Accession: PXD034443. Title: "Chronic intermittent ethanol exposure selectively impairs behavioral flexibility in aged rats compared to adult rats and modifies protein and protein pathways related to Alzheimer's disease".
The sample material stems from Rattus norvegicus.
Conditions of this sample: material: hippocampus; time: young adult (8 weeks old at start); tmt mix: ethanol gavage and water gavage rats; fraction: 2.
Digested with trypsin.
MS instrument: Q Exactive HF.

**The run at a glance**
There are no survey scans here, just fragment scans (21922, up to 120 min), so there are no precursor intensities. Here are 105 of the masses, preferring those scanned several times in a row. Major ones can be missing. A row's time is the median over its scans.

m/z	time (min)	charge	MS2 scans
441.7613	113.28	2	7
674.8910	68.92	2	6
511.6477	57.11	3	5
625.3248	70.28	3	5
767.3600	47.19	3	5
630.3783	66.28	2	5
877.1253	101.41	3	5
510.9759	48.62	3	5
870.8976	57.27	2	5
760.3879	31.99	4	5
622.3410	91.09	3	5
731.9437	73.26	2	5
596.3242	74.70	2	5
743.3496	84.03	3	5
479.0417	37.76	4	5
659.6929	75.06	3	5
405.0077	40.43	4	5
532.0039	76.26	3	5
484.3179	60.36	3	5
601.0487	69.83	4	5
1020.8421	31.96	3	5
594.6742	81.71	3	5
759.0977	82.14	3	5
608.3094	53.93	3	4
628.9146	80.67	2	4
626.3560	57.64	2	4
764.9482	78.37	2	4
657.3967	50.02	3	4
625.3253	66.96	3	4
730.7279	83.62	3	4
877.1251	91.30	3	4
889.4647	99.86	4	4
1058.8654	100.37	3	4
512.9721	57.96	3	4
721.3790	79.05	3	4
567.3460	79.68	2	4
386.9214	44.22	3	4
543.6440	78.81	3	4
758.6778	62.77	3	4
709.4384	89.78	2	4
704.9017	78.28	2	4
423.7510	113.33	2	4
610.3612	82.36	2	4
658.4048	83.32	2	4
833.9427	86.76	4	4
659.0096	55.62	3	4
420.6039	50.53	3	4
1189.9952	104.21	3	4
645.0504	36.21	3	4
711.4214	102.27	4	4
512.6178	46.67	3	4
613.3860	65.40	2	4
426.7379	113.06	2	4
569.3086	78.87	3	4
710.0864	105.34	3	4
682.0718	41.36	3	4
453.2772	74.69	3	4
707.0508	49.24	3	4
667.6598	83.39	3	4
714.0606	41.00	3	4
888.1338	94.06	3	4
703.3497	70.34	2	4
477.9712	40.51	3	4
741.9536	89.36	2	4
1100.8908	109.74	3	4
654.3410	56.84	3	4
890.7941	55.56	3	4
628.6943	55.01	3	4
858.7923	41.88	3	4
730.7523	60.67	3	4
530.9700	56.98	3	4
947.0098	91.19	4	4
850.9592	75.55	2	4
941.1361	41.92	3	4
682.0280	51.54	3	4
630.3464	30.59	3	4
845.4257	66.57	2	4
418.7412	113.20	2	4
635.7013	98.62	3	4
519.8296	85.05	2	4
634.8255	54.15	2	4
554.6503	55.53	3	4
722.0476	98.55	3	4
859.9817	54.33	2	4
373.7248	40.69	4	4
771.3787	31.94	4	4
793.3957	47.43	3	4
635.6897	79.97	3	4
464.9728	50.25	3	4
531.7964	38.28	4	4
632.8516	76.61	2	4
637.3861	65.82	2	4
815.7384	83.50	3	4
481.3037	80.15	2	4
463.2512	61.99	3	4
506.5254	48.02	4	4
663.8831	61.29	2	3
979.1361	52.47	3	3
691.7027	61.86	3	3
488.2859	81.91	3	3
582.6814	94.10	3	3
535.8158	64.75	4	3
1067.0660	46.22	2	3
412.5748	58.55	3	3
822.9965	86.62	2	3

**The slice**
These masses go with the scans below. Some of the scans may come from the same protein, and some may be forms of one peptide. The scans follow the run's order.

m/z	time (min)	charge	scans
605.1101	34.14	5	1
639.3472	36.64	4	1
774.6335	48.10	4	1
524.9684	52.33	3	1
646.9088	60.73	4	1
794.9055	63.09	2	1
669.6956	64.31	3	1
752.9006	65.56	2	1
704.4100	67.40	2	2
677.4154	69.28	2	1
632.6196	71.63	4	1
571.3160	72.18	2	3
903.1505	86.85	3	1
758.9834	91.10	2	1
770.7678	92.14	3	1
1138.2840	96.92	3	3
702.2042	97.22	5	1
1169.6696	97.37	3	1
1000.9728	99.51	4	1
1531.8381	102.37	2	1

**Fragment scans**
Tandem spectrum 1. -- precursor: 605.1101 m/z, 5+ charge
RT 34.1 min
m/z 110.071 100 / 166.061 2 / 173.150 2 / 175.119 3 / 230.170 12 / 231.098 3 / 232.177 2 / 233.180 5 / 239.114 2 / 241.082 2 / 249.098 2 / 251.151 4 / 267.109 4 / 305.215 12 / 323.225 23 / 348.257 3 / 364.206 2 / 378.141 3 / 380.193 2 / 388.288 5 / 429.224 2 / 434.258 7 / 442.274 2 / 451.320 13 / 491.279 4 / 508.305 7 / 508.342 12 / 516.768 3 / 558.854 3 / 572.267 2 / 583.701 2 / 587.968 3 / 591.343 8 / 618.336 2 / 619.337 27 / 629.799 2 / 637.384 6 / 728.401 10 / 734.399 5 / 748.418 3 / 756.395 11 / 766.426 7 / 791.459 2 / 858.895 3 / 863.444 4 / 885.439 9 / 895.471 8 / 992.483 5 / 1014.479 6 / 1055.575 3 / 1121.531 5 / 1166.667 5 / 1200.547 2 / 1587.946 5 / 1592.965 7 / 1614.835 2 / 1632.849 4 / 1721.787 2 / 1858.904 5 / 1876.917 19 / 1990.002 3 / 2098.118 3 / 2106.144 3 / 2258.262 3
Rank 1: (+304.21)-EGQHEEEGK(+304.21)EDLHEEEGK(+304.21)
Certainty: 0.99
From: High mobility group nucleosome-binding domain-containing protein 5 (Hmgn5, B4F777)
Assigned peaks: 110.071 is H immonium | 239.114 is int(HE-CO) | 249.098 is int(HE-H2O) | 251.151 is int(LH) | 267.109 is int(HE) | 305.215 is cleaved tag | 380.193 is int(LHE) | 434.258 is b1 | 451.320 is y1 | 491.279 is b2 | 508.342 is y2 | 516.768 is y6 2+ | 572.267 is b7 2+ | 587.968 is b10 3+ | 591.343 is a3 | 619.337 is b3 | 637.384 is y3 | 728.401 is a4 | 734.399 is int(GK(+304.21)ED) | 748.418 is y4-H2O | 756.395 is b4 | 766.426 is y4 | 885.439 is b5 | 895.471 is y5 | 1014.479 is b6 | 1200.547 is b8 | 1614.835 is b9-H2O | 1632.849 is b9 | 1858.904 is b11-H2O | 1876.917 is b11 | 1990.002 is b12

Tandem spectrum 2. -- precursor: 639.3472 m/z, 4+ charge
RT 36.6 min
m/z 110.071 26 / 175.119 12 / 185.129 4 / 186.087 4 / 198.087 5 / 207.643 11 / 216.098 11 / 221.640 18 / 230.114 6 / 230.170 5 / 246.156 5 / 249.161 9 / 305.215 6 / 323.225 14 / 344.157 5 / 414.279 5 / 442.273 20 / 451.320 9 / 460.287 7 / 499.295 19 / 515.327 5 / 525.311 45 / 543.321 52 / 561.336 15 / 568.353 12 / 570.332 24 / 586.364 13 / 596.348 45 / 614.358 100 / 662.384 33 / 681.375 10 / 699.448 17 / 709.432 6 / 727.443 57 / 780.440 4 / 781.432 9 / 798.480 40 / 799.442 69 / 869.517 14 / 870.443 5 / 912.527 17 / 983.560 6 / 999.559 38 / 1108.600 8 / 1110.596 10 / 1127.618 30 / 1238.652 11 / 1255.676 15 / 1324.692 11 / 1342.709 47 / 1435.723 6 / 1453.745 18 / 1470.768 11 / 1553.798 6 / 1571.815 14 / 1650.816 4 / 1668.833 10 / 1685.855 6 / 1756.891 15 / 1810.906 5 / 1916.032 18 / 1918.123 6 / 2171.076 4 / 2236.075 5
Rank 1: (+304.21)-HTALAANTQSQQSIHTTTLAR
Certainty: 0.99
From: WD repeat-containing protein 7 (Wdr7, Q9ERH3)
Assigned peaks: 110.071 is H immonium | 175.119 is y1 | 185.129 is int(AL) | 186.087 is int(AN) | 198.087 is int(NT-H2O) | 216.098 is int(NT) | 221.640 is b1 2+ | 230.114 is int(TQ) | 246.156 is y2 | 305.215 is cleaved tag | 344.157 is int(NTQ) | 414.279 is a1 | 442.273 is b1 | 460.287 is y4 | 515.327 is a2 | 525.311 is b2-H2O | 543.321 is b2 | 561.336 is y5 | 586.364 is a3 | 596.348 is b3-H2O | 614.358 is b3 | 662.384 is y6 | 699.448 is a4 | 709.432 is b4-H2O | 727.443 is b4 | 781.432 is y7-H2O | 798.480 is b5 | 799.442 is y7 | 869.517 is b6 | 870.443 is y16-NH3 2+ | 912.527 is y8 | 983.560 is b7 | 999.559 is y9 | 1110.596 is y10-NH3 | 1127.618 is y10 | 1238.652 is y11-NH3 | 1255.676 is y11 | 1324.692 is y12-H2O | 1342.709 is y12 | 1453.745 is y13-NH3 | 1470.768 is y13 | 1553.798 is y14-H2O | 1571.815 is y14 | 1668.833 is y15-NH3 | 1685.855 is y15 | 1756.891 is y16 | 1810.906 is y17-NH3

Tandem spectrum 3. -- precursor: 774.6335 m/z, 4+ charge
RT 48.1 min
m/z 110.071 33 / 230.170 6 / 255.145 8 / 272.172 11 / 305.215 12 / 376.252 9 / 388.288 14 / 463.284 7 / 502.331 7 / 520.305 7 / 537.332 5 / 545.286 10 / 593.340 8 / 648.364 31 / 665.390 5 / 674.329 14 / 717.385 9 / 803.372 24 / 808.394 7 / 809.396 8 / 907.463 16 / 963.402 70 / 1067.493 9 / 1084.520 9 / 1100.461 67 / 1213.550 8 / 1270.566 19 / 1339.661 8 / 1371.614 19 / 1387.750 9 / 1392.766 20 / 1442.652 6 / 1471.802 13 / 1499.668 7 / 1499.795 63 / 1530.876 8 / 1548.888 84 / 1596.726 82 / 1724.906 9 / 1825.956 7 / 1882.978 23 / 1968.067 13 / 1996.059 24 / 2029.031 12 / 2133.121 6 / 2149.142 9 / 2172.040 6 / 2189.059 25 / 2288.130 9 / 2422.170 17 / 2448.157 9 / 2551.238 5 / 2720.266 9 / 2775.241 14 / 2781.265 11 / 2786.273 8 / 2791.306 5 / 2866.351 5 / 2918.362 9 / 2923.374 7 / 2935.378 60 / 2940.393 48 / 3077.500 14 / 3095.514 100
Rank 1: (+304.21)-ASGQC(+57.02)VC(+57.02)K(+304.21)PGATGLHC(+57.02)EEC(+57.02)LPR
Certainty: 0.99
From: Basement membrane-specific heparan sulfate proteoglycan core protein (Lama1, D4A409)
Assigned peaks: 110.071 is H immonium | 255.145 is y2-NH3 | 272.172 is y2 | 305.215 is cleaved tag | 376.252 is b1 | 463.284 is b2 | 520.305 is b3 | 545.286 is y4 | 593.340 is int(C(+57.02)K(+304.21)) | 648.364 is b4 | 674.329 is y5 | 803.372 is y6 | 808.394 is b5 | 907.463 is b6 | 963.402 is y7 | 1067.493 is b7 | 1100.461 is y8 | 1213.550 is y9 | 1270.566 is y10 | 1371.614 is y11 | 1442.652 is y12 | 1471.802 is a8 | 1499.668 is y13 | 1499.795 is b8 | 1596.726 is y14 | 1724.906 is b11 | 1825.956 is b12 | 1882.978 is b13 | 1968.067 is a14 | 1996.059 is b14 | 2029.031 is y15 | 2133.121 is b15 | 2172.040 is y16-NH3 | 2189.059 is y16 | 2288.130 is y17 | 2448.157 is y18 | 2551.238 is b18 | 2720.266 is y21 | 3095.514 is precursor

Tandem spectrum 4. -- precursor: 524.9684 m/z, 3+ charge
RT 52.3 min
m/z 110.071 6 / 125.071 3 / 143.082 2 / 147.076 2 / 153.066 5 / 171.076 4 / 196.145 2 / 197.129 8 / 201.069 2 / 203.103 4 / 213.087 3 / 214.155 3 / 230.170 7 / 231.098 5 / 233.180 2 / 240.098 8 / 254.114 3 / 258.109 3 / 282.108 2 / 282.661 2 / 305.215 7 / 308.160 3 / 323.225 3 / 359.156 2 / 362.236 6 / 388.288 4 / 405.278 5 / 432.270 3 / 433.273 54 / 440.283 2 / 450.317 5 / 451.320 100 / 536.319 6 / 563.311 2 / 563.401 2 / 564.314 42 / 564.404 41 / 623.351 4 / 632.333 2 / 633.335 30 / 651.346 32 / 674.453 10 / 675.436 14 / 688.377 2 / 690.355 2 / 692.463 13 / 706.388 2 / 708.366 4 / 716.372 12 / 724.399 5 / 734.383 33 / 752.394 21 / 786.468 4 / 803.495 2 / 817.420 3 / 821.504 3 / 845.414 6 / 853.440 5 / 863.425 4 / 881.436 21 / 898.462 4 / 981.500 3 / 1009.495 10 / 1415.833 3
Rank 1: (+304.21)-GAMSTEQIK(+304.21)
Certainty: 0.99
From: Alanine--tRNA ligase, cytoplasmic (Aars1, P50475)
Assigned peaks: 203.103 is int(TE-CO) | 213.087 is int(TE-H2O) | 231.098 is int(TE) | 240.098 is int(EQ-H2O) | 258.109 is int(EQ) | 305.215 is cleaved tag | 359.156 is int(TEQ) | 362.236 is b1 | 405.278 is a2 | 433.273 is b2 | 451.320 is y1 | 536.319 is a3 | 564.314 is b3 | 564.404 is y2 | 623.351 is a4 | 633.335 is b4-H2O | 651.346 is b4 | 674.453 is y3-H2O | 675.436 is y3-NH3 | 692.463 is y3 | 724.399 is a5 | 734.383 is b5-H2O | 752.394 is b5 | 803.495 is y4-H2O | 821.504 is y4 | 853.440 is a6 | 863.425 is b6-H2O | 881.436 is b6 | 981.500 is a7 | 1009.495 is b7

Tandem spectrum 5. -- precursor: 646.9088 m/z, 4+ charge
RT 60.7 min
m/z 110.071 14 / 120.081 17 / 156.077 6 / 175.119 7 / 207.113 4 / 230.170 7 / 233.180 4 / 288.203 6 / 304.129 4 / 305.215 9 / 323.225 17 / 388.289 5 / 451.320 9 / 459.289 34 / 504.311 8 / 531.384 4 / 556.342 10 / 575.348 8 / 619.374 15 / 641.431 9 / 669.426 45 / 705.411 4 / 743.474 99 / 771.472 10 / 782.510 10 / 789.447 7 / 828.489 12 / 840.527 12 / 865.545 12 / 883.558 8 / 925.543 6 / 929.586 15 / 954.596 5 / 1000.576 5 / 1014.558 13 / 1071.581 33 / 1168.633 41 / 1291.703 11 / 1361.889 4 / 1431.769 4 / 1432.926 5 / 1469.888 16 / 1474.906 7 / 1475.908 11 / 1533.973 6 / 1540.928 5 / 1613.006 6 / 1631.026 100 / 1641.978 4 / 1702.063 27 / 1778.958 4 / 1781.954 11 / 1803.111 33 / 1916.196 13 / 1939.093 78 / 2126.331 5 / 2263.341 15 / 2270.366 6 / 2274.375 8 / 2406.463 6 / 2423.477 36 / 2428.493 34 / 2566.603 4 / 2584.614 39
Rank 1: (+304.21)-PGPLLTAPTAK(+304.21)PQK(+304.21)PR
Certainty: 0.99
From: Disco-interacting protein 2 homolog A (Dip2a, F1LZ43)
Assigned peaks: 175.119 is y1 | 305.215 is cleaved tag | 459.289 is b2 | 556.342 is b3 | 641.431 is a4 | 669.426 is b4 | 782.510 is b5 | 865.545 is b6-H2O | 883.558 is b6 | 929.586 is y5 | 954.596 is b7 | 1361.889 is y6 | 1432.926 is y7 | 1533.973 is y8 | 1613.006 is y9-H2O | 1631.026 is y9 | 1702.063 is y10 | 1803.111 is y11 | 1916.196 is y12 | 2126.331 is y14 | 2584.614 is precursor

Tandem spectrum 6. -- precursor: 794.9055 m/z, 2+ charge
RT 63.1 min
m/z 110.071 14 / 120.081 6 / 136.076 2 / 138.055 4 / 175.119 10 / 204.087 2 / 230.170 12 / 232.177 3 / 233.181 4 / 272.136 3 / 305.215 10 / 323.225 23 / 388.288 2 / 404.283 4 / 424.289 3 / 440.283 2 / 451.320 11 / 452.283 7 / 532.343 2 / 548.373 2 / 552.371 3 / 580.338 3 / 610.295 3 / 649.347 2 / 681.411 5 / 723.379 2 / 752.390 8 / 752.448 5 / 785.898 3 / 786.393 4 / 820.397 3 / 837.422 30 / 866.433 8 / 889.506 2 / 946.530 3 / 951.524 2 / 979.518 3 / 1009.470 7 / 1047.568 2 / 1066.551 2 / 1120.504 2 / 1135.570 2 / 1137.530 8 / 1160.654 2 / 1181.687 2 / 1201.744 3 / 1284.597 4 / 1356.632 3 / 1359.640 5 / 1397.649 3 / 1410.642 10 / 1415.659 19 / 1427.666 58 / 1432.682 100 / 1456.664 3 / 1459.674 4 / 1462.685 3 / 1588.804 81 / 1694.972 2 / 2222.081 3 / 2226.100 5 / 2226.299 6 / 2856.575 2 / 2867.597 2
Rank 1: (+304.21)-FQGDNISSFNR
Certainty: 0.99
From: ubiquitinyl hydrolase 1 (Usp53, D3ZYY9)
Assigned peaks: 120.081 is F immonium | 175.119 is y1 | 272.136 is y2-NH3 | 305.215 is cleaved tag | 424.289 is a1 | 452.283 is b1 | 580.338 is b2 | 610.295 is y5 | 723.379 is y6 | 752.390 is b4 | 785.898 is precursor-H2O 2+ | 786.393 is precursor-NH3 2+ | 820.397 is y7-NH3 | 837.422 is y7 | 866.433 is b5 | 951.524 is a6 | 979.518 is b6 | 1009.470 is y9 | 1066.551 is b7 | 1120.504 is y10-NH3 | 1135.570 is b8-H2O | 1137.530 is y10 | 1588.804 is precursor

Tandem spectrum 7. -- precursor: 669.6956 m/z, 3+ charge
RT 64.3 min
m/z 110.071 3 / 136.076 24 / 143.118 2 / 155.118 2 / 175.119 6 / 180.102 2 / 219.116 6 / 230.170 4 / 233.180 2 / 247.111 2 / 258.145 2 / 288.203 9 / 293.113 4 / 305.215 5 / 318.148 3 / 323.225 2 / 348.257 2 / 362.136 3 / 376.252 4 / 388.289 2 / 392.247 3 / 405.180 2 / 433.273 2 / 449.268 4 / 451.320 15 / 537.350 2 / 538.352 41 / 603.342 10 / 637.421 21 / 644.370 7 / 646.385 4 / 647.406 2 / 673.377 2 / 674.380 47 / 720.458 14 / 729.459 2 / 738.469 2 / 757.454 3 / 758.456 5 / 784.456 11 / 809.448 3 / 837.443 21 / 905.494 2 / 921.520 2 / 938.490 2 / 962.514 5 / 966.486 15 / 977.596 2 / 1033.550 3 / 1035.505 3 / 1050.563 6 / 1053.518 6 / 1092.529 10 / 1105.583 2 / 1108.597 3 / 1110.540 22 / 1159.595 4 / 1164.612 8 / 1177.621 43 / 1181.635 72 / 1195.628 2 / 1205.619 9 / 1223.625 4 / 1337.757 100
Rank 1: (+304.21)-SGPGAYESGIM(+15.99)VSK(+304.21)
Certainty: 0.99
From: Voltage-dependent calcium channel subunit alpha-2/delta-1 (Cacna2d1, P54290)
Assigned peaks: 136.076 is Y immonium | 219.116 is int(M(+15.99)V-CO) | 247.111 is int(M(+15.99)V) | 258.145 is int(SGI) | 293.113 is int(YE) | 305.215 is cleaved tag | 318.148 is int(GIM(+15.99)) | 392.247 is b1 | 405.180 is int(SGIM(+15.99)) | 449.268 is b2 | 451.320 is y1 | 538.352 is y2 | 603.342 is b4 | 637.421 is y3 | 646.385 is a5 | 674.380 is b5 | 720.458 is y4-CH4SO | 784.456 is y4 | 809.448 is a6 | 837.443 is b6 | 938.490 is a7 | 966.486 is b7 | 977.596 is y7-CH4SO | 1035.505 is b8-H2O | 1053.518 is b8 | 1092.529 is b9-H2O | 1110.540 is b9 | 1195.628 is a10 | 1205.619 is b10-H2O | 1223.625 is b10

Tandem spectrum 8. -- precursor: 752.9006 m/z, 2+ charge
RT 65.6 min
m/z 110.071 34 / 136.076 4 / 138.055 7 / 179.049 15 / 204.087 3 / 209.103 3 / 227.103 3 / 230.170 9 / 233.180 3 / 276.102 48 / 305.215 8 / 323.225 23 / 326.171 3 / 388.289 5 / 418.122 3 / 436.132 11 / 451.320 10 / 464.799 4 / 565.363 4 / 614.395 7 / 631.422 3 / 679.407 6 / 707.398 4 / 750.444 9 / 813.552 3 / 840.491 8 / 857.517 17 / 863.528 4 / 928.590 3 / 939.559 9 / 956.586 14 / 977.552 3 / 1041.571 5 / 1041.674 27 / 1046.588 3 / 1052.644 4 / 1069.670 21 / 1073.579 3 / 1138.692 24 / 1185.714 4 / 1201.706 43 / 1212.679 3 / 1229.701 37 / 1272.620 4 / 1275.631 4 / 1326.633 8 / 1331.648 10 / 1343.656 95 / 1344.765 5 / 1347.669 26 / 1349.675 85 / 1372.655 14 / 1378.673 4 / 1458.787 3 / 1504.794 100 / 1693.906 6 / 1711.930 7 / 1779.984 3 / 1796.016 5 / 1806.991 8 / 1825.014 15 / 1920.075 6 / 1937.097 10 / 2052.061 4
Rank 1: (+304.21)-GLRPEVIC(+57.02)PC(+57.02)
Certainty: 0.99
From: Disco-interacting protein 2 homolog A (Dip2a, F1LZ43)
Assigned peaks: 179.049 is y1 | 276.102 is y2 | 305.215 is cleaved tag | 326.171 is int(PEV) | 418.122 is y3-H2O | 436.132 is y3 | 614.395 is b3-NH3 | 631.422 is b3 | 840.491 is b5-NH3 | 857.517 is b5 | 928.590 is a6 | 939.559 is b6-NH3 | 956.586 is b6 | 1041.674 is a7 | 1052.644 is b7-NH3 | 1069.670 is b7 | 1201.706 is a8 | 1212.679 is b8-NH3 | 1229.701 is b8 | 1504.794 is precursor

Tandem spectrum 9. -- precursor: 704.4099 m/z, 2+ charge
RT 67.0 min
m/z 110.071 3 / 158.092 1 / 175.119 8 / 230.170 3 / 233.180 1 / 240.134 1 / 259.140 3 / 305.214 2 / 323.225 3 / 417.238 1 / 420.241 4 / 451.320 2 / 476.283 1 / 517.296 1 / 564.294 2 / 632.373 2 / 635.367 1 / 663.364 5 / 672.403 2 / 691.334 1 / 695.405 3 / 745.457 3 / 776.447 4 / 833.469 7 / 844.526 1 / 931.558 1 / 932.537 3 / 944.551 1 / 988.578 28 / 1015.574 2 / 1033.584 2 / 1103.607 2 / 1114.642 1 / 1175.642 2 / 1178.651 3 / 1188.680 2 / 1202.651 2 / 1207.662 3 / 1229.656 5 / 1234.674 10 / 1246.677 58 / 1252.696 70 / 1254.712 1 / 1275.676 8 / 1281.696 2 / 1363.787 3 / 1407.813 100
Rank 1: (+304.21)-DGSVLGVTVTR
Certainty: 0.99
From: a variant or close relative of Disco-interacting protein 2 homolog A (Dip2a, F1LZ43)
Assigned peaks: 158.092 is y1-NH3 | 175.119 is y1 | 259.140 is y2-NH3 | 305.214 is cleaved tag | 420.241 is b1 | 476.283 is y4 | 564.294 is b3 | 632.373 is y6 | 635.367 is a4 | 663.364 is b4 | 695.405 is precursor-H2O 2+ | 745.457 is y7 | 776.447 is b5 | 833.469 is b6 | 844.526 is y8 | 931.558 is y9 | 932.537 is b7 | 988.578 is y10 | 1015.574 is b8-H2O | 1033.584 is b8 | 1114.642 is b9-H2O | 1407.813 is precursor

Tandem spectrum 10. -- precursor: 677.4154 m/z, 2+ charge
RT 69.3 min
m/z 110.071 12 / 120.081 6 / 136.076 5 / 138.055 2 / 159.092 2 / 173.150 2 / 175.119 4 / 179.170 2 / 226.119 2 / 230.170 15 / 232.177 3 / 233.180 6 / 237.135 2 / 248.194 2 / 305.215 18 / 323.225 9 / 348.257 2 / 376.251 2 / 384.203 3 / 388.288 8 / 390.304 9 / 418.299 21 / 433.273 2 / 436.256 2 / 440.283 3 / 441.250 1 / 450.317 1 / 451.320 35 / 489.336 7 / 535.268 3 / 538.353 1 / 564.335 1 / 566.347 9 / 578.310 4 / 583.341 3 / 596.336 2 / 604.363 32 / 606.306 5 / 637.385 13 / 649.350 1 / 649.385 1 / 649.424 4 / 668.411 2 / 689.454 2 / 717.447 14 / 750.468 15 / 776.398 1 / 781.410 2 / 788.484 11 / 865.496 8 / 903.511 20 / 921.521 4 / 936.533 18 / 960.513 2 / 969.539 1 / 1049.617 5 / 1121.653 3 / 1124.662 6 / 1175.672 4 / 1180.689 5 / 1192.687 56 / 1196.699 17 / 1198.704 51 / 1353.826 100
Rank 1: (+304.21)-IADIADK(+304.21)
Certainty: 0.99
From: WD repeat-containing protein 7 (Wdr7, Q9ERH3) (or a close relative)
Assigned peaks: 305.215 is cleaved tag | 390.304 is a1 | 418.299 is b1 | 451.320 is y1 | 489.336 is b2 | 566.347 is y2 | 604.363 is b3 | 637.385 is y3 | 668.411 is precursor-H2O 2+ | 689.454 is a4 | 717.447 is b4 | 750.468 is y4 | 788.484 is b5 | 865.496 is y5 | 903.511 is b6 | 936.533 is y6 | 1353.826 is precursor

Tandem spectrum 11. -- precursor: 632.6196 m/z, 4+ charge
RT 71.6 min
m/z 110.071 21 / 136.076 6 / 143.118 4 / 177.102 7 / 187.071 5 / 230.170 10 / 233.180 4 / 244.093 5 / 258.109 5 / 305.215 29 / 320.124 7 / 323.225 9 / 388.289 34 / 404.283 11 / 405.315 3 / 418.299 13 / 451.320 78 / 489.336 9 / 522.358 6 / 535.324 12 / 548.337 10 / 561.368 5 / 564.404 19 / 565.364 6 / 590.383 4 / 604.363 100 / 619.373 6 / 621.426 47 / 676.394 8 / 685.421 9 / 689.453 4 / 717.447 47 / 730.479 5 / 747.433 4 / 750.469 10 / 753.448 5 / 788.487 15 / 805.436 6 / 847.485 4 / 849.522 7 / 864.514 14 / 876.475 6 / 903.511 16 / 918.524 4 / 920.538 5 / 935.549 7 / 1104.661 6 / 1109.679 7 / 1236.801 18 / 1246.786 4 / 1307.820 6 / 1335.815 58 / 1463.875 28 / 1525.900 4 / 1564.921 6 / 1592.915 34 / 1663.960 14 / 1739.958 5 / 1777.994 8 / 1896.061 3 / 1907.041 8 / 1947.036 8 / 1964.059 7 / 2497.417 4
Compared with scan 10, this peptide measures about 1173.63 Da heavier. The peaks in common include scan 10's b1, b2, b3, b4, b5, b6 and y1.
Rank 1: (+304.21)-IADIADK(+304.21)QEANEGLK(+304.21)
Certainty: 0.99
From: WD repeat-containing protein 7 (Wdr7, Q9ERH3)
Assigned peaks: 187.071 is int(AD) | 244.093 is int(NE) | 258.109 is int(QE) | 305.215 is cleaved tag | 418.299 is b1 | 451.320 is y1 | 489.336 is b2 | 548.337 is int(DK(+304.21)) | 561.368 is int(K(+304.21)Q) | 564.404 is y2 | 604.363 is b3 | 619.373 is int(ADK(+304.21)) | 621.426 is y3 | 676.394 is int(DK(+304.21)Q) | 689.453 is a4 | 717.447 is b4 | 747.433 is int(ADK(+304.21)Q) | 750.469 is y4 | 788.487 is b5 | 805.436 is int(DK(+304.21)QE) | 847.485 is y5-NH3 | 864.514 is y5 | 903.511 is b6 | 918.524 is y6-NH3 | 935.549 is y6 | 1307.820 is a7 | 1335.815 is b7 | 1463.875 is b8 | 1564.921 is a9 | 1592.915 is b9 | 1663.960 is b10 | 1777.994 is b11 | 1907.041 is b12 | 1947.036 is b13-NH3 | 1964.059 is b13

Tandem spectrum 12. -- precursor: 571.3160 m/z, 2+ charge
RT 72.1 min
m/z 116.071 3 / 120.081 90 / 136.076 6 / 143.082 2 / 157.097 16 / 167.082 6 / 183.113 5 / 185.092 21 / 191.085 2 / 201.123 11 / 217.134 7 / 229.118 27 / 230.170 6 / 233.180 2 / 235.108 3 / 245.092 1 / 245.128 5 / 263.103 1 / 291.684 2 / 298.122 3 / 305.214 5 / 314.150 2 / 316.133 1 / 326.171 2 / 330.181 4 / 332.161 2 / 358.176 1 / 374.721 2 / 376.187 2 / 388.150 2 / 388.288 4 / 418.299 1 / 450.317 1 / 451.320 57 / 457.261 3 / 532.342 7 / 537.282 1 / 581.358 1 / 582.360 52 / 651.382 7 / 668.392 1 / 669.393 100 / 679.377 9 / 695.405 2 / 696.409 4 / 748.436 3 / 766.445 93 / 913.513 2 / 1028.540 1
Rank 1: LDFPSMK(+304.21)
Certainty: 0.99
From: Lactoylglutathione lyase (Glo1, Q6P7Q4)
Assigned peaks: 120.081 is F immonium | 157.097 is int(PS-CO) | 167.082 is int(PS-H2O) | 185.092 is int(PS) | 201.123 is a2 | 217.134 is int(FP-CO) | 229.118 is b2 | 235.108 is int(DF-CO) | 245.128 is int(FP) | 263.103 is int(DF) | 298.122 is int(PSM-H2O) | 305.214 is cleaved tag | 314.150 is int(FPS-H2O) | 316.133 is int(PSM) | 332.161 is int(FPS) | 358.176 is b3-H2O | 374.721 is y4-H2O 2+ | 376.187 is b3 | 451.320 is y1 | 457.261 is y5 2+ | 582.360 is y2 | 651.382 is y3-H2O | 669.393 is y3 | 748.436 is y4-H2O | 766.445 is y4 | 913.513 is y5 | 1028.540 is y6

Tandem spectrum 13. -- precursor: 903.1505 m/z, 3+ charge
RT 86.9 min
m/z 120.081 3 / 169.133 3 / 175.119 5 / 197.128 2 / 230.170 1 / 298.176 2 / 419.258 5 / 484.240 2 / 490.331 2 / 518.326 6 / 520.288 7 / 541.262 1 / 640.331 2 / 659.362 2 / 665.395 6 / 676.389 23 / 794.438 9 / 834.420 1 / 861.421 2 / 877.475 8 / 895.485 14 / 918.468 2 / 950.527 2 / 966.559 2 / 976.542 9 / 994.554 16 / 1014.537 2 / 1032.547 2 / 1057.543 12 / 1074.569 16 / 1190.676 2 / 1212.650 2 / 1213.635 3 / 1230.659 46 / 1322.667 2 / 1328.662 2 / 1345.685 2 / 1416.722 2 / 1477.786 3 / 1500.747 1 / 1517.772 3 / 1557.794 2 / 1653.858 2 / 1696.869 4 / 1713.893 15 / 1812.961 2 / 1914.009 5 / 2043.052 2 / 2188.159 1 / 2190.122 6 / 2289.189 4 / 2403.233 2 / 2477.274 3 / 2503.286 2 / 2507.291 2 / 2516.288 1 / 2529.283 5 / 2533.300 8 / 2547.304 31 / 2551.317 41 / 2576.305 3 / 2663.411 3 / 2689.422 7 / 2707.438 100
Rank 1: (+304.21)-NVFETVPVTADGVPVSDRPFTR
Certainty: 0.99
From: Disco-interacting protein 2 homolog A (Dip2a, F1LZ43)
Assigned peaks: 120.081 is F immonium | 169.133 is int(VP-CO) | 175.119 is y1 | 197.128 is int(VP) | 298.176 is int(TVP) | 419.258 is b1 | 484.240 is int(PVTAD) | 490.331 is a2 | 518.326 is b2 | 520.288 is y4 | 541.262 is int(PVTADG) | 659.362 is y5-NH3 | 665.395 is b3 | 676.389 is y5 | 794.438 is b4 | 861.421 is y7-NH3 | 877.475 is b5-H2O | 895.485 is b5 | 966.559 is a6 | 976.542 is b6-H2O | 994.554 is b6 | 1057.543 is y9-NH3 | 1074.569 is y9 | 1190.676 is b8 | 1212.650 is y11-H2O | 1213.635 is y11-NH3 | 1230.659 is y11 | 1328.662 is y12-NH3 | 1345.685 is y12 | 1416.722 is y13 | 1477.786 is b11 | 1500.747 is y14-NH3 | 1517.772 is y14 | 1696.869 is y16-NH3 | 1713.893 is y16 | 1812.961 is y17 | 1914.009 is y18 | 2043.052 is y19 | 2188.159 is b18 | 2190.122 is y20 | 2289.189 is y21 | 2516.288 is b21-NH3 | 2707.438 is precursor

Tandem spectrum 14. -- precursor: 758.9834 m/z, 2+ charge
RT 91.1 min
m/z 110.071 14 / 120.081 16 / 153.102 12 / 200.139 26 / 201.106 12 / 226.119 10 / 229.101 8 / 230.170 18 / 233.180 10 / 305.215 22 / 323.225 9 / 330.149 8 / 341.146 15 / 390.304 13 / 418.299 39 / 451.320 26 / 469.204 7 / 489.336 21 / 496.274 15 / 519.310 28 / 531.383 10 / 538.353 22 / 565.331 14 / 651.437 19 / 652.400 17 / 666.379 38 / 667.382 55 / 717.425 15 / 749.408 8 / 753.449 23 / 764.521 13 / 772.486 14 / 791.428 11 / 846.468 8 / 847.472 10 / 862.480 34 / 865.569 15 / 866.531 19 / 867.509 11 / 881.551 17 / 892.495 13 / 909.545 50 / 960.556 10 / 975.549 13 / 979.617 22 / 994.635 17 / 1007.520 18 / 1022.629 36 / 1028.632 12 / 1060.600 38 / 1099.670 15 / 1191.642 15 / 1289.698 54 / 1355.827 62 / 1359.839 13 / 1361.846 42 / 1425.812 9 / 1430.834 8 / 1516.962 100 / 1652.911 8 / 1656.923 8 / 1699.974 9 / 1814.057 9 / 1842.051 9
Rank 1: (+304.21)-LAYTLLSK(+304.21)
Certainty: 0.99
From: Disco-interacting protein 2 homolog A (Dip2a, F1LZ43)
Assigned peaks: 305.215 is cleaved tag | 390.304 is a1 | 418.299 is b1 | 451.320 is y1 | 489.336 is b2 | 538.353 is y2 | 651.437 is y3 | 652.400 is b3 | 753.449 is b4 | 764.521 is y4 | 865.569 is y5 | 866.531 is b5 | 979.617 is b6 | 1028.632 is y6 | 1099.670 is y7 | 1516.962 is precursor

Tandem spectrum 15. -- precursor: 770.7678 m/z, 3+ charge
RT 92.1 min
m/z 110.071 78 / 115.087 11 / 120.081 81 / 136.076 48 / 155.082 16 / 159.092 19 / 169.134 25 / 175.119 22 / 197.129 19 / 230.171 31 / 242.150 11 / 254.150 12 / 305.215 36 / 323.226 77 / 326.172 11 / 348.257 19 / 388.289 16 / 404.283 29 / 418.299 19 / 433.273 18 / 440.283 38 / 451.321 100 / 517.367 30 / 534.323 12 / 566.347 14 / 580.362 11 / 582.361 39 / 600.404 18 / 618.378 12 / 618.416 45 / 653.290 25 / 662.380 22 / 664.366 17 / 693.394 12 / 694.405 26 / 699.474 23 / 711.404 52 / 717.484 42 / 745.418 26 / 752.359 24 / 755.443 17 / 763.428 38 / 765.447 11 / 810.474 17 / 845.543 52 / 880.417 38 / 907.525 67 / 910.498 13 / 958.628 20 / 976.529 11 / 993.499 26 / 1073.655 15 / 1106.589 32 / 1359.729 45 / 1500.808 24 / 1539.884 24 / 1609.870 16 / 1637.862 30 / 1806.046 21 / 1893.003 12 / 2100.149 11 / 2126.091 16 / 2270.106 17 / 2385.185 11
Rank 1: (+304.21)-VITVQLDENSPVEMK(+304.21)
Certainty: 0.99
From: Basement membrane-specific heparan sulfate proteoglycan core protein (Lama1, D4A409)
Assigned peaks: 305.215 is cleaved tag | 326.172 is int(PVE) | 404.283 is b1 | 451.321 is y1 | 517.367 is b2 | 582.361 is y2 | 600.404 is b3-H2O | 618.416 is b3 | 693.394 is y3-H2O | 699.474 is b4-H2O | 711.404 is y3 | 717.484 is b4 | 810.474 is y4 | 845.543 is b5 | 907.525 is y5 | 958.628 is b6 | 1073.655 is b7

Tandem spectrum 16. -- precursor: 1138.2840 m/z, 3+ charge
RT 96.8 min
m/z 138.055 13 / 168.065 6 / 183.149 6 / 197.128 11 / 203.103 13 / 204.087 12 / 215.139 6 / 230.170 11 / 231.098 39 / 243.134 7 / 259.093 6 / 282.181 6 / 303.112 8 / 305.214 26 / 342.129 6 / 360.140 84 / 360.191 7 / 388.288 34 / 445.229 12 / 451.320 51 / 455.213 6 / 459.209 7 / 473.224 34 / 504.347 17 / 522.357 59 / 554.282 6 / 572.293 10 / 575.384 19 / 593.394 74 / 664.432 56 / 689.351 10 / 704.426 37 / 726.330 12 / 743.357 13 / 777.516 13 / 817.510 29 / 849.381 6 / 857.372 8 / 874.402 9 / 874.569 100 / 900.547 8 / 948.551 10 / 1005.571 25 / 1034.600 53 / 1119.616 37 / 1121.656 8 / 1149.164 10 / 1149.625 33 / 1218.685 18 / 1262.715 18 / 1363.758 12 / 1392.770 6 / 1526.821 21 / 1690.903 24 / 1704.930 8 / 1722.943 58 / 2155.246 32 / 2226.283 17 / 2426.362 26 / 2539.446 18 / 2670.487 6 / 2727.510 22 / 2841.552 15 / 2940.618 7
Rank 1: TEEIVNGMIEAAK(+304.21)PVYTLDC(+57.02)PLAAAK(+304.21)
Certainty: 0.99
From: Alanine--tRNA ligase, cytoplasmic (Aars1, P50475)
Assigned peaks: 197.128 is int(PV) | 203.103 is a2 | 215.139 is int(TL) | 231.098 is b2 | 243.134 is int(EI) | 259.093 is int(EE) | 282.181 is int(PLA) | 303.112 is int(NGM) | 305.214 is cleaved tag | 342.129 is b3-H2O | 360.140 is b3 | 360.191 is int(PVY) | 445.229 is a4 | 451.320 is y1 | 455.213 is b4-H2O | 473.224 is b4 | 504.347 is y2-H2O | 522.357 is y2 | 554.282 is b5-H2O | 572.293 is b5 | 575.384 is y3-H2O | 593.394 is y3 | 664.432 is y4 | 689.351 is int(PVYTLD) | 704.426 is int(EAAK(+304.21)) | 726.330 is b7-NH3 | 743.357 is b7 | 777.516 is y5 | 857.372 is b8-NH3 | 874.402 is b8 | 874.569 is y6 | 1034.600 is y7 | 1149.164 is y16 2+ | 1149.625 is y8 | 1262.715 is y9 | 1363.758 is y10 | 1526.821 is y11 | 1690.903 is b13 | 1704.930 is y13-H2O | 1722.943 is y13 | 2155.246 is y14 | 2226.283 is y15 | 2426.362 is y17 | 2539.446 is y18 | 2670.487 is y19 | 2727.510 is y20 | 2841.552 is y21 | 2940.618 is y22

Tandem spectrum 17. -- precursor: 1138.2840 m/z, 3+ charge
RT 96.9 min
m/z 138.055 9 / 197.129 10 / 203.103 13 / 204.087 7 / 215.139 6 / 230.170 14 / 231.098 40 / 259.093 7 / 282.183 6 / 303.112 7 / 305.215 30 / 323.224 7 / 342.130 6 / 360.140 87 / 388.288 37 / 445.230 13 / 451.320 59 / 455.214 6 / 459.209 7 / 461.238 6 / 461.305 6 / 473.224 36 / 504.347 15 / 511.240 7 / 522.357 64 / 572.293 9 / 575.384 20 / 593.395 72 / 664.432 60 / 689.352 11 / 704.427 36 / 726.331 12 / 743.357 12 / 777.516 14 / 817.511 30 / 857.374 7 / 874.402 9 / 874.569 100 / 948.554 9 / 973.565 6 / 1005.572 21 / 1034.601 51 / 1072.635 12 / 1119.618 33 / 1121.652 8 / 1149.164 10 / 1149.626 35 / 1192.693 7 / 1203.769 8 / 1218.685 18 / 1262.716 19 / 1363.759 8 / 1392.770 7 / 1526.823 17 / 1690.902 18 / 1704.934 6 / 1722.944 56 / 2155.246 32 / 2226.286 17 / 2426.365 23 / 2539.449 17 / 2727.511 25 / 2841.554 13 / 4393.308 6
The same precursor as scan 16 and at about the same time. Shared peaks include that scan's y13, y14, y15, y16 2+, y17, y18, y20 and y21.
Rank 1: TEEIVNGMIEAAK(+304.21)PVYTLDC(+57.02)PLAAAK(+304.21)
Certainty: 0.99
From: Alanine--tRNA ligase, cytoplasmic (Aars1, P50475)
Assigned peaks: 197.129 is int(PV) | 203.103 is a2 | 215.139 is int(TL) | 231.098 is b2 | 259.093 is int(EE) | 282.183 is int(PLA) | 303.112 is int(NGM) | 305.215 is cleaved tag | 342.130 is b3-H2O | 360.140 is b3 | 445.230 is a4 | 451.320 is y1 | 455.214 is b4-H2O | 461.238 is int(PVYT) | 473.224 is b4 | 504.347 is y2-H2O | 522.357 is y2 | 572.293 is b5 | 575.384 is y3-H2O | 593.395 is y3 | 664.432 is y4 | 689.352 is int(PVYTLD) | 704.427 is int(EAAK(+304.21)) | 726.331 is b7-NH3 | 743.357 is b7 | 777.516 is y5 | 857.374 is b8-NH3 | 874.402 is b8 | 874.569 is y6 | 1034.601 is y7 | 1149.164 is y16 2+ | 1149.626 is y8 | 1262.716 is y9 | 1363.759 is y10 | 1526.823 is y11 | 1690.902 is b13 | 1704.934 is y13-H2O | 1722.944 is y13 | 2155.246 is y14 | 2226.286 is y15 | 2426.365 is y17 | 2539.449 is y18 | 2727.511 is y20 | 2841.554 is y21

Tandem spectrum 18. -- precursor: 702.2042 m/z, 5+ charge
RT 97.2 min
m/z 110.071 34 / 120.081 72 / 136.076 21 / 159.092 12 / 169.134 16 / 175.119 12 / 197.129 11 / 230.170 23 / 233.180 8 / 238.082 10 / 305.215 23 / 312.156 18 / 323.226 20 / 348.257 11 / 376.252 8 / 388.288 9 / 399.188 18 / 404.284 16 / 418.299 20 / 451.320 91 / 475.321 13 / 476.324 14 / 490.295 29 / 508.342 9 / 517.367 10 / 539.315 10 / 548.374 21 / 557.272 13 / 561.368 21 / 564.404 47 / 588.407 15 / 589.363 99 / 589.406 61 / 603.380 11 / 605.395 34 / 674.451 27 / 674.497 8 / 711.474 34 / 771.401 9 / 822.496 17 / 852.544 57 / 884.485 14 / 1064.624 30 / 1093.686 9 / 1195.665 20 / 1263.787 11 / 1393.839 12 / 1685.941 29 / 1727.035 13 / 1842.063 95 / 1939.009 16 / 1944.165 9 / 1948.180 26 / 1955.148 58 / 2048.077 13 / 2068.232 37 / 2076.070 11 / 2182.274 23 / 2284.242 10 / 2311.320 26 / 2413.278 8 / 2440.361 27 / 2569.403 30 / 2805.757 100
Rank 1: (+304.21)-K(+304.21)DPDMVK(+304.21)DIINEEEVQFLK(+304.21)
Certainty: 0.99
From: Alanine--tRNA ligase, cytoplasmic (Aars1, P50475)
Assigned peaks: 120.081 is F immonium | 305.215 is cleaved tag | 451.320 is y1 | 564.404 is y2 | 711.474 is y3 | 852.544 is b2 | 1064.624 is b4 | 1195.665 is b5 | 1727.035 is b7 | 1842.063 is b8 | 1955.148 is b9 | 2068.232 is b10 | 2182.274 is b11 | 2311.320 is b12 | 2440.361 is b13 | 2569.403 is b14

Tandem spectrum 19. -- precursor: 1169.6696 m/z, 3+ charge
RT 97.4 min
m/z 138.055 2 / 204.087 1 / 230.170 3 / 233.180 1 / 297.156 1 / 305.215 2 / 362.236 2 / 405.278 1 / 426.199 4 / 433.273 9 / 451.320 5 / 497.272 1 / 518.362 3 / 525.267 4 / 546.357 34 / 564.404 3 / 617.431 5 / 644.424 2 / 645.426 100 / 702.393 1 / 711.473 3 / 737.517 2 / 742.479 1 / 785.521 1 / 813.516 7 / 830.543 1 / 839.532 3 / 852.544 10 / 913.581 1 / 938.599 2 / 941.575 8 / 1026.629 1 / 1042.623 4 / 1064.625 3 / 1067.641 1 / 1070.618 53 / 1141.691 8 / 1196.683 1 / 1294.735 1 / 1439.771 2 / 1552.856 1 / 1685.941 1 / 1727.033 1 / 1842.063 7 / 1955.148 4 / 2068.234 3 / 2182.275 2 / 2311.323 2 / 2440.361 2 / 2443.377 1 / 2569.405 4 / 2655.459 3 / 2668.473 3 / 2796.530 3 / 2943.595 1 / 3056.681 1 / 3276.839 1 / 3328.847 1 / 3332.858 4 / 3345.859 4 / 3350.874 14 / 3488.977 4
Same neutral mass as scan 18, in a different charge state and at about the same time. The peaks in common include scan 18's b10, b11, b12, b13, b14, y1, y2 and y3.
Rank 1: (+304.21)-K(+304.21)DPDMVK(+304.21)DIINEEEVQFLK(+304.21)
Certainty: 0.99
From: Alanine--tRNA ligase, cytoplasmic (Aars1, P50475)
Assigned peaks: 305.215 is cleaved tag | 451.320 is y1 | 564.404 is y2 | 711.473 is y3 | 737.517 is b1 | 839.532 is y4 | 852.544 is b2 | 938.599 is y5 | 1064.625 is b4 | 1067.641 is y6 | 1196.683 is y7 | 1294.735 is b6 | 1439.771 is y9 | 1552.856 is y10 | 1727.033 is b7 | 1842.063 is b8 | 1955.148 is b9 | 2068.234 is b10 | 2182.275 is b11 | 2311.323 is b12 | 2440.361 is b13 | 2443.377 is y15 | 2569.405 is b14 | 2655.459 is y17 | 2668.473 is b15 | 2796.530 is b16 | 2943.595 is b17 | 3056.681 is b18

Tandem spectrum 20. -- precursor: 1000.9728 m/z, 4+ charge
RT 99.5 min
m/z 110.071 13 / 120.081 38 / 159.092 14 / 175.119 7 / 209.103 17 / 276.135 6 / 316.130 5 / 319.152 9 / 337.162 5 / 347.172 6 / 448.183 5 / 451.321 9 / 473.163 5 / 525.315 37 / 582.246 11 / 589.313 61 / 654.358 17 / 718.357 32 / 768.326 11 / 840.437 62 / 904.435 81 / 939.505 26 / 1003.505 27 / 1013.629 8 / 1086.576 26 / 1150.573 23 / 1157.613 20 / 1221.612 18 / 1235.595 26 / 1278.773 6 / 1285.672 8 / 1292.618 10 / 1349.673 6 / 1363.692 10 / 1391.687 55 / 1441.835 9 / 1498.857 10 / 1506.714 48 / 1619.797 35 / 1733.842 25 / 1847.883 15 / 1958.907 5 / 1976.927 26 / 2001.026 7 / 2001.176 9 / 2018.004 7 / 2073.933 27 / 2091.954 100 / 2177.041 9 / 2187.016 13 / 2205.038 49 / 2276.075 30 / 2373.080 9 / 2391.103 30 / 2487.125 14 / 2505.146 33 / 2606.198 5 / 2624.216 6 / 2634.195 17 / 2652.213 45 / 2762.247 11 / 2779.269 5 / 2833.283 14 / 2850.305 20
Rank 1: (+304.21)-HAQGGMWYGVDINNEDIADNFQAFVWEPAM(+15.99)VR
Certainty: 0.99
From: T-complex protein 1 subunit eta (Cct7, A0A8I6AR12)
Assigned peaks: 110.071 is H immonium | 120.081 is F immonium | 159.092 is W immonium | 175.119 is y1 | 276.135 is int(FQ) | 316.130 is int(WE) | 347.172 is int(FQA) | 448.183 is int(ADNF) | 473.163 is int(NNED) | 525.315 is y5-CH4SO | 589.313 is y5 | 654.358 is y6-CH4SO | 718.357 is y6 | 840.437 is y7-CH4SO | 904.435 is y7 | 939.505 is y8-CH4SO | 1003.505 is y8 | 1086.576 is y9-CH4SO | 1150.573 is y9 | 1157.613 is y10-CH4SO | 1221.612 is y10 | 1235.595 is b8 | 1285.672 is y11-CH4SO | 1292.618 is b9 | 1349.673 is y11 | 1363.692 is a10 | 1391.687 is b10 | 1506.714 is b11 | 1619.797 is b12 | 1733.842 is b13 | 1847.883 is b14 | 1958.907 is b15-H2O | 1976.927 is b15 | 2073.933 is b16-H2O | 2091.954 is b16 | 2177.041 is a17 | 2187.016 is b17-H2O | 2205.038 is b17 | 2276.075 is b18 | 2373.080 is b19-H2O | 2391.103 is b19 | 2487.125 is b20-H2O | 2505.146 is b20 | 2624.216 is a21 | 2634.195 is b21-H2O | 2652.213 is b21 | 2762.247 is b22-H2O | 2833.283 is b23-H2O

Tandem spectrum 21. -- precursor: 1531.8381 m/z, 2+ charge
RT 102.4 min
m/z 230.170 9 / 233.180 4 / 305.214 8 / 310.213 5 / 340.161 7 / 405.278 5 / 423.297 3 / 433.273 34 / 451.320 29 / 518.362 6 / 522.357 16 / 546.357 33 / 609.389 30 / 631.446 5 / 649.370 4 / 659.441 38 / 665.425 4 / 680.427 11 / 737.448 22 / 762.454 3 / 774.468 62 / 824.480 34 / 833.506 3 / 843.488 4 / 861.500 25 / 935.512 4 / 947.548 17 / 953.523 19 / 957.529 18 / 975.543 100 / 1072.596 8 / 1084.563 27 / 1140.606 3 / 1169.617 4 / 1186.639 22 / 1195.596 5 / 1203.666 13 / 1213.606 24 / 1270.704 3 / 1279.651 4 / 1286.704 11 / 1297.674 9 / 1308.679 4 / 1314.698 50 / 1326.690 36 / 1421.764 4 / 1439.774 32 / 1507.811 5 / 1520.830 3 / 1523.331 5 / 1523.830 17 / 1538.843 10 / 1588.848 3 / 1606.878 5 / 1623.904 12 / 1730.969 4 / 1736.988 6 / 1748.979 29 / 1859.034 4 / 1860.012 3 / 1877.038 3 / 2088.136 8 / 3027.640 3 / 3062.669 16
Rank 1: (+304.21)-QLIDSNPNQPLVILEMESGASAK(+304.21)
Certainty: 0.99
From: Alanine--tRNA ligase, cytoplasmic (Aars1, P50475)
Assigned peaks: 305.214 is cleaved tag | 310.213 is int(PLV) | 340.161 is int(PNQ) | 405.278 is a1 | 423.297 is int(PLVI) | 433.273 is b1 | 451.320 is y1 | 518.362 is a2 | 522.357 is y2 | 546.357 is b2 | 609.389 is y3 | 631.446 is a3 | 649.370 is int(PNQPLV) | 659.441 is b3 | 665.425 is int(PLVILE) | 680.427 is y4 | 737.448 is y5 | 774.468 is b4 | 824.480 is y6 | 833.506 is a5 | 843.488 is b5-H2O | 861.500 is b5 | 935.512 is y7-H2O | 947.548 is a6 | 953.523 is y7 | 957.529 is b6-H2O | 975.543 is b6 | 1072.596 is b7 | 1084.563 is y8 | 1169.617 is b8-NH3 | 1186.639 is b8 | 1195.596 is y9-H2O | 1213.606 is y9 | 1286.704 is a9 | 1297.674 is b9-NH3 | 1308.679 is y10-H2O | 1314.698 is b9 | 1326.690 is y10 | 1421.764 is y11-H2O | 1439.774 is y11 | 1507.811 is b11-NH3 | 1520.830 is y12-H2O | 1523.331 is precursor-NH3 2+ | 1523.830 is precursor-NH3 2+ 13C | 1538.843 is y12 | 1606.878 is b12-NH3 | 1623.904 is b12 | 1730.969 is y14-H2O | 1736.988 is b13 | 1748.979 is y14 | 1859.034 is y15-H2O | 1860.012 is y15-NH3 | 1877.038 is y15 | 2088.136 is y17 | 3062.669 is precursor

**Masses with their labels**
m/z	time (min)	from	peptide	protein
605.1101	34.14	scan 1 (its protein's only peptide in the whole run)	(+304.21)-EGQHEEEGK(+304.21)EDLHEEEGK(+304.21)	Hmgn5 (rests on one peptide)
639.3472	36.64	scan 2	(+304.21)-HTALAANTQSQQSIHTTTLAR	Wdr7
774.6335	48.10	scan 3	(+304.21)-ASGQC(+57.02)VC(+57.02)K(+304.21)PGATGLHC(+57.02)EEC(+57.02)LPR	Lama1
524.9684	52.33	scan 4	(+304.21)-GAMSTEQIK(+304.21)	Aars1
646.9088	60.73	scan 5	(+304.21)-PGPLLTAPTAK(+304.21)PQK(+304.21)PR	Dip2a
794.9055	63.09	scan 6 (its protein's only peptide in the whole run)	(+304.21)-FQGDNISSFNR	Usp53 (rests on one peptide)
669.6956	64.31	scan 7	(+304.21)-SGPGAYESGIM(+15.99)VSK(+304.21)	Cacna2d1
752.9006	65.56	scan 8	(+304.21)-GLRPEVIC(+57.02)PC(+57.02)	Dip2a
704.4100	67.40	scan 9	(+304.21)-DGSVLGVTVTR	a variant or close relative of Dip2a
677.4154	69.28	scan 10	(+304.21)-IADIADK(+304.21)	Wdr7 (or a close relative)
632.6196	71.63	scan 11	(+304.21)-IADIADK(+304.21)QEANEGLK(+304.21)	Wdr7
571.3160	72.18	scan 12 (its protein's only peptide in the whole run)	LDFPSMK(+304.21)	Glo1 (rests on one peptide)
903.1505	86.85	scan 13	(+304.21)-NVFETVPVTADGVPVSDRPFTR	Dip2a
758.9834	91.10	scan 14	(+304.21)-LAYTLLSK(+304.21)	Dip2a
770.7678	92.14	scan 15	(+304.21)-VITVQLDENSPVEMK(+304.21)	Lama1
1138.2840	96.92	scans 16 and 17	TEEIVNGMIEAAK(+304.21)PVYTLDC(+57.02)PLAAAK(+304.21)	Aars1
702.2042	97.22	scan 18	(+304.21)-K(+304.21)DPDMVK(+304.21)DIINEEEVQFLK(+304.21)	Aars1
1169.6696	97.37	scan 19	(+304.21)-K(+304.21)DPDMVK(+304.21)DIINEEEVQFLK(+304.21)	Aars1
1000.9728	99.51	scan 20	(+304.21)-HAQGGMWYGVDINNEDIADNFQAFVWEPAM(+15.99)VR	Cct7
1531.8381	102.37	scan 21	(+304.21)-QLIDSNPNQPLVILEMESGASAK(+304.21)	Aars1

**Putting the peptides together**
- Scans 2, 10 and 11: 3 peptides of WD repeat-containing protein 7 (Wdr7, Q9ERH3). These scans cover residues 358-372 and 1279-1299 of its 1488 residues. 1 of the peptides could also come from a close relative.
- Scans 3 and 15: 2 peptides of Basement membrane-specific heparan sulfate proteoglycan core protein (Lama1, D4A409). These scans cover residues 1531-1552 and 2600-2614 of its 3083 residues.
- Scans 4, 16, 17, 18, 19 and 21: 4 peptides of Alanine--tRNA ligase, cytoplasmic (Aars1, P50475). These scans cover residues 366-384, 642-650, 652-677 and 847-869 of its 968 residues.
- Scans 5, 8, 9, 13 and 14: 5 peptides of Disco-interacting protein 2 homolog A (Dip2a, F1LZ43) or of its close relatives.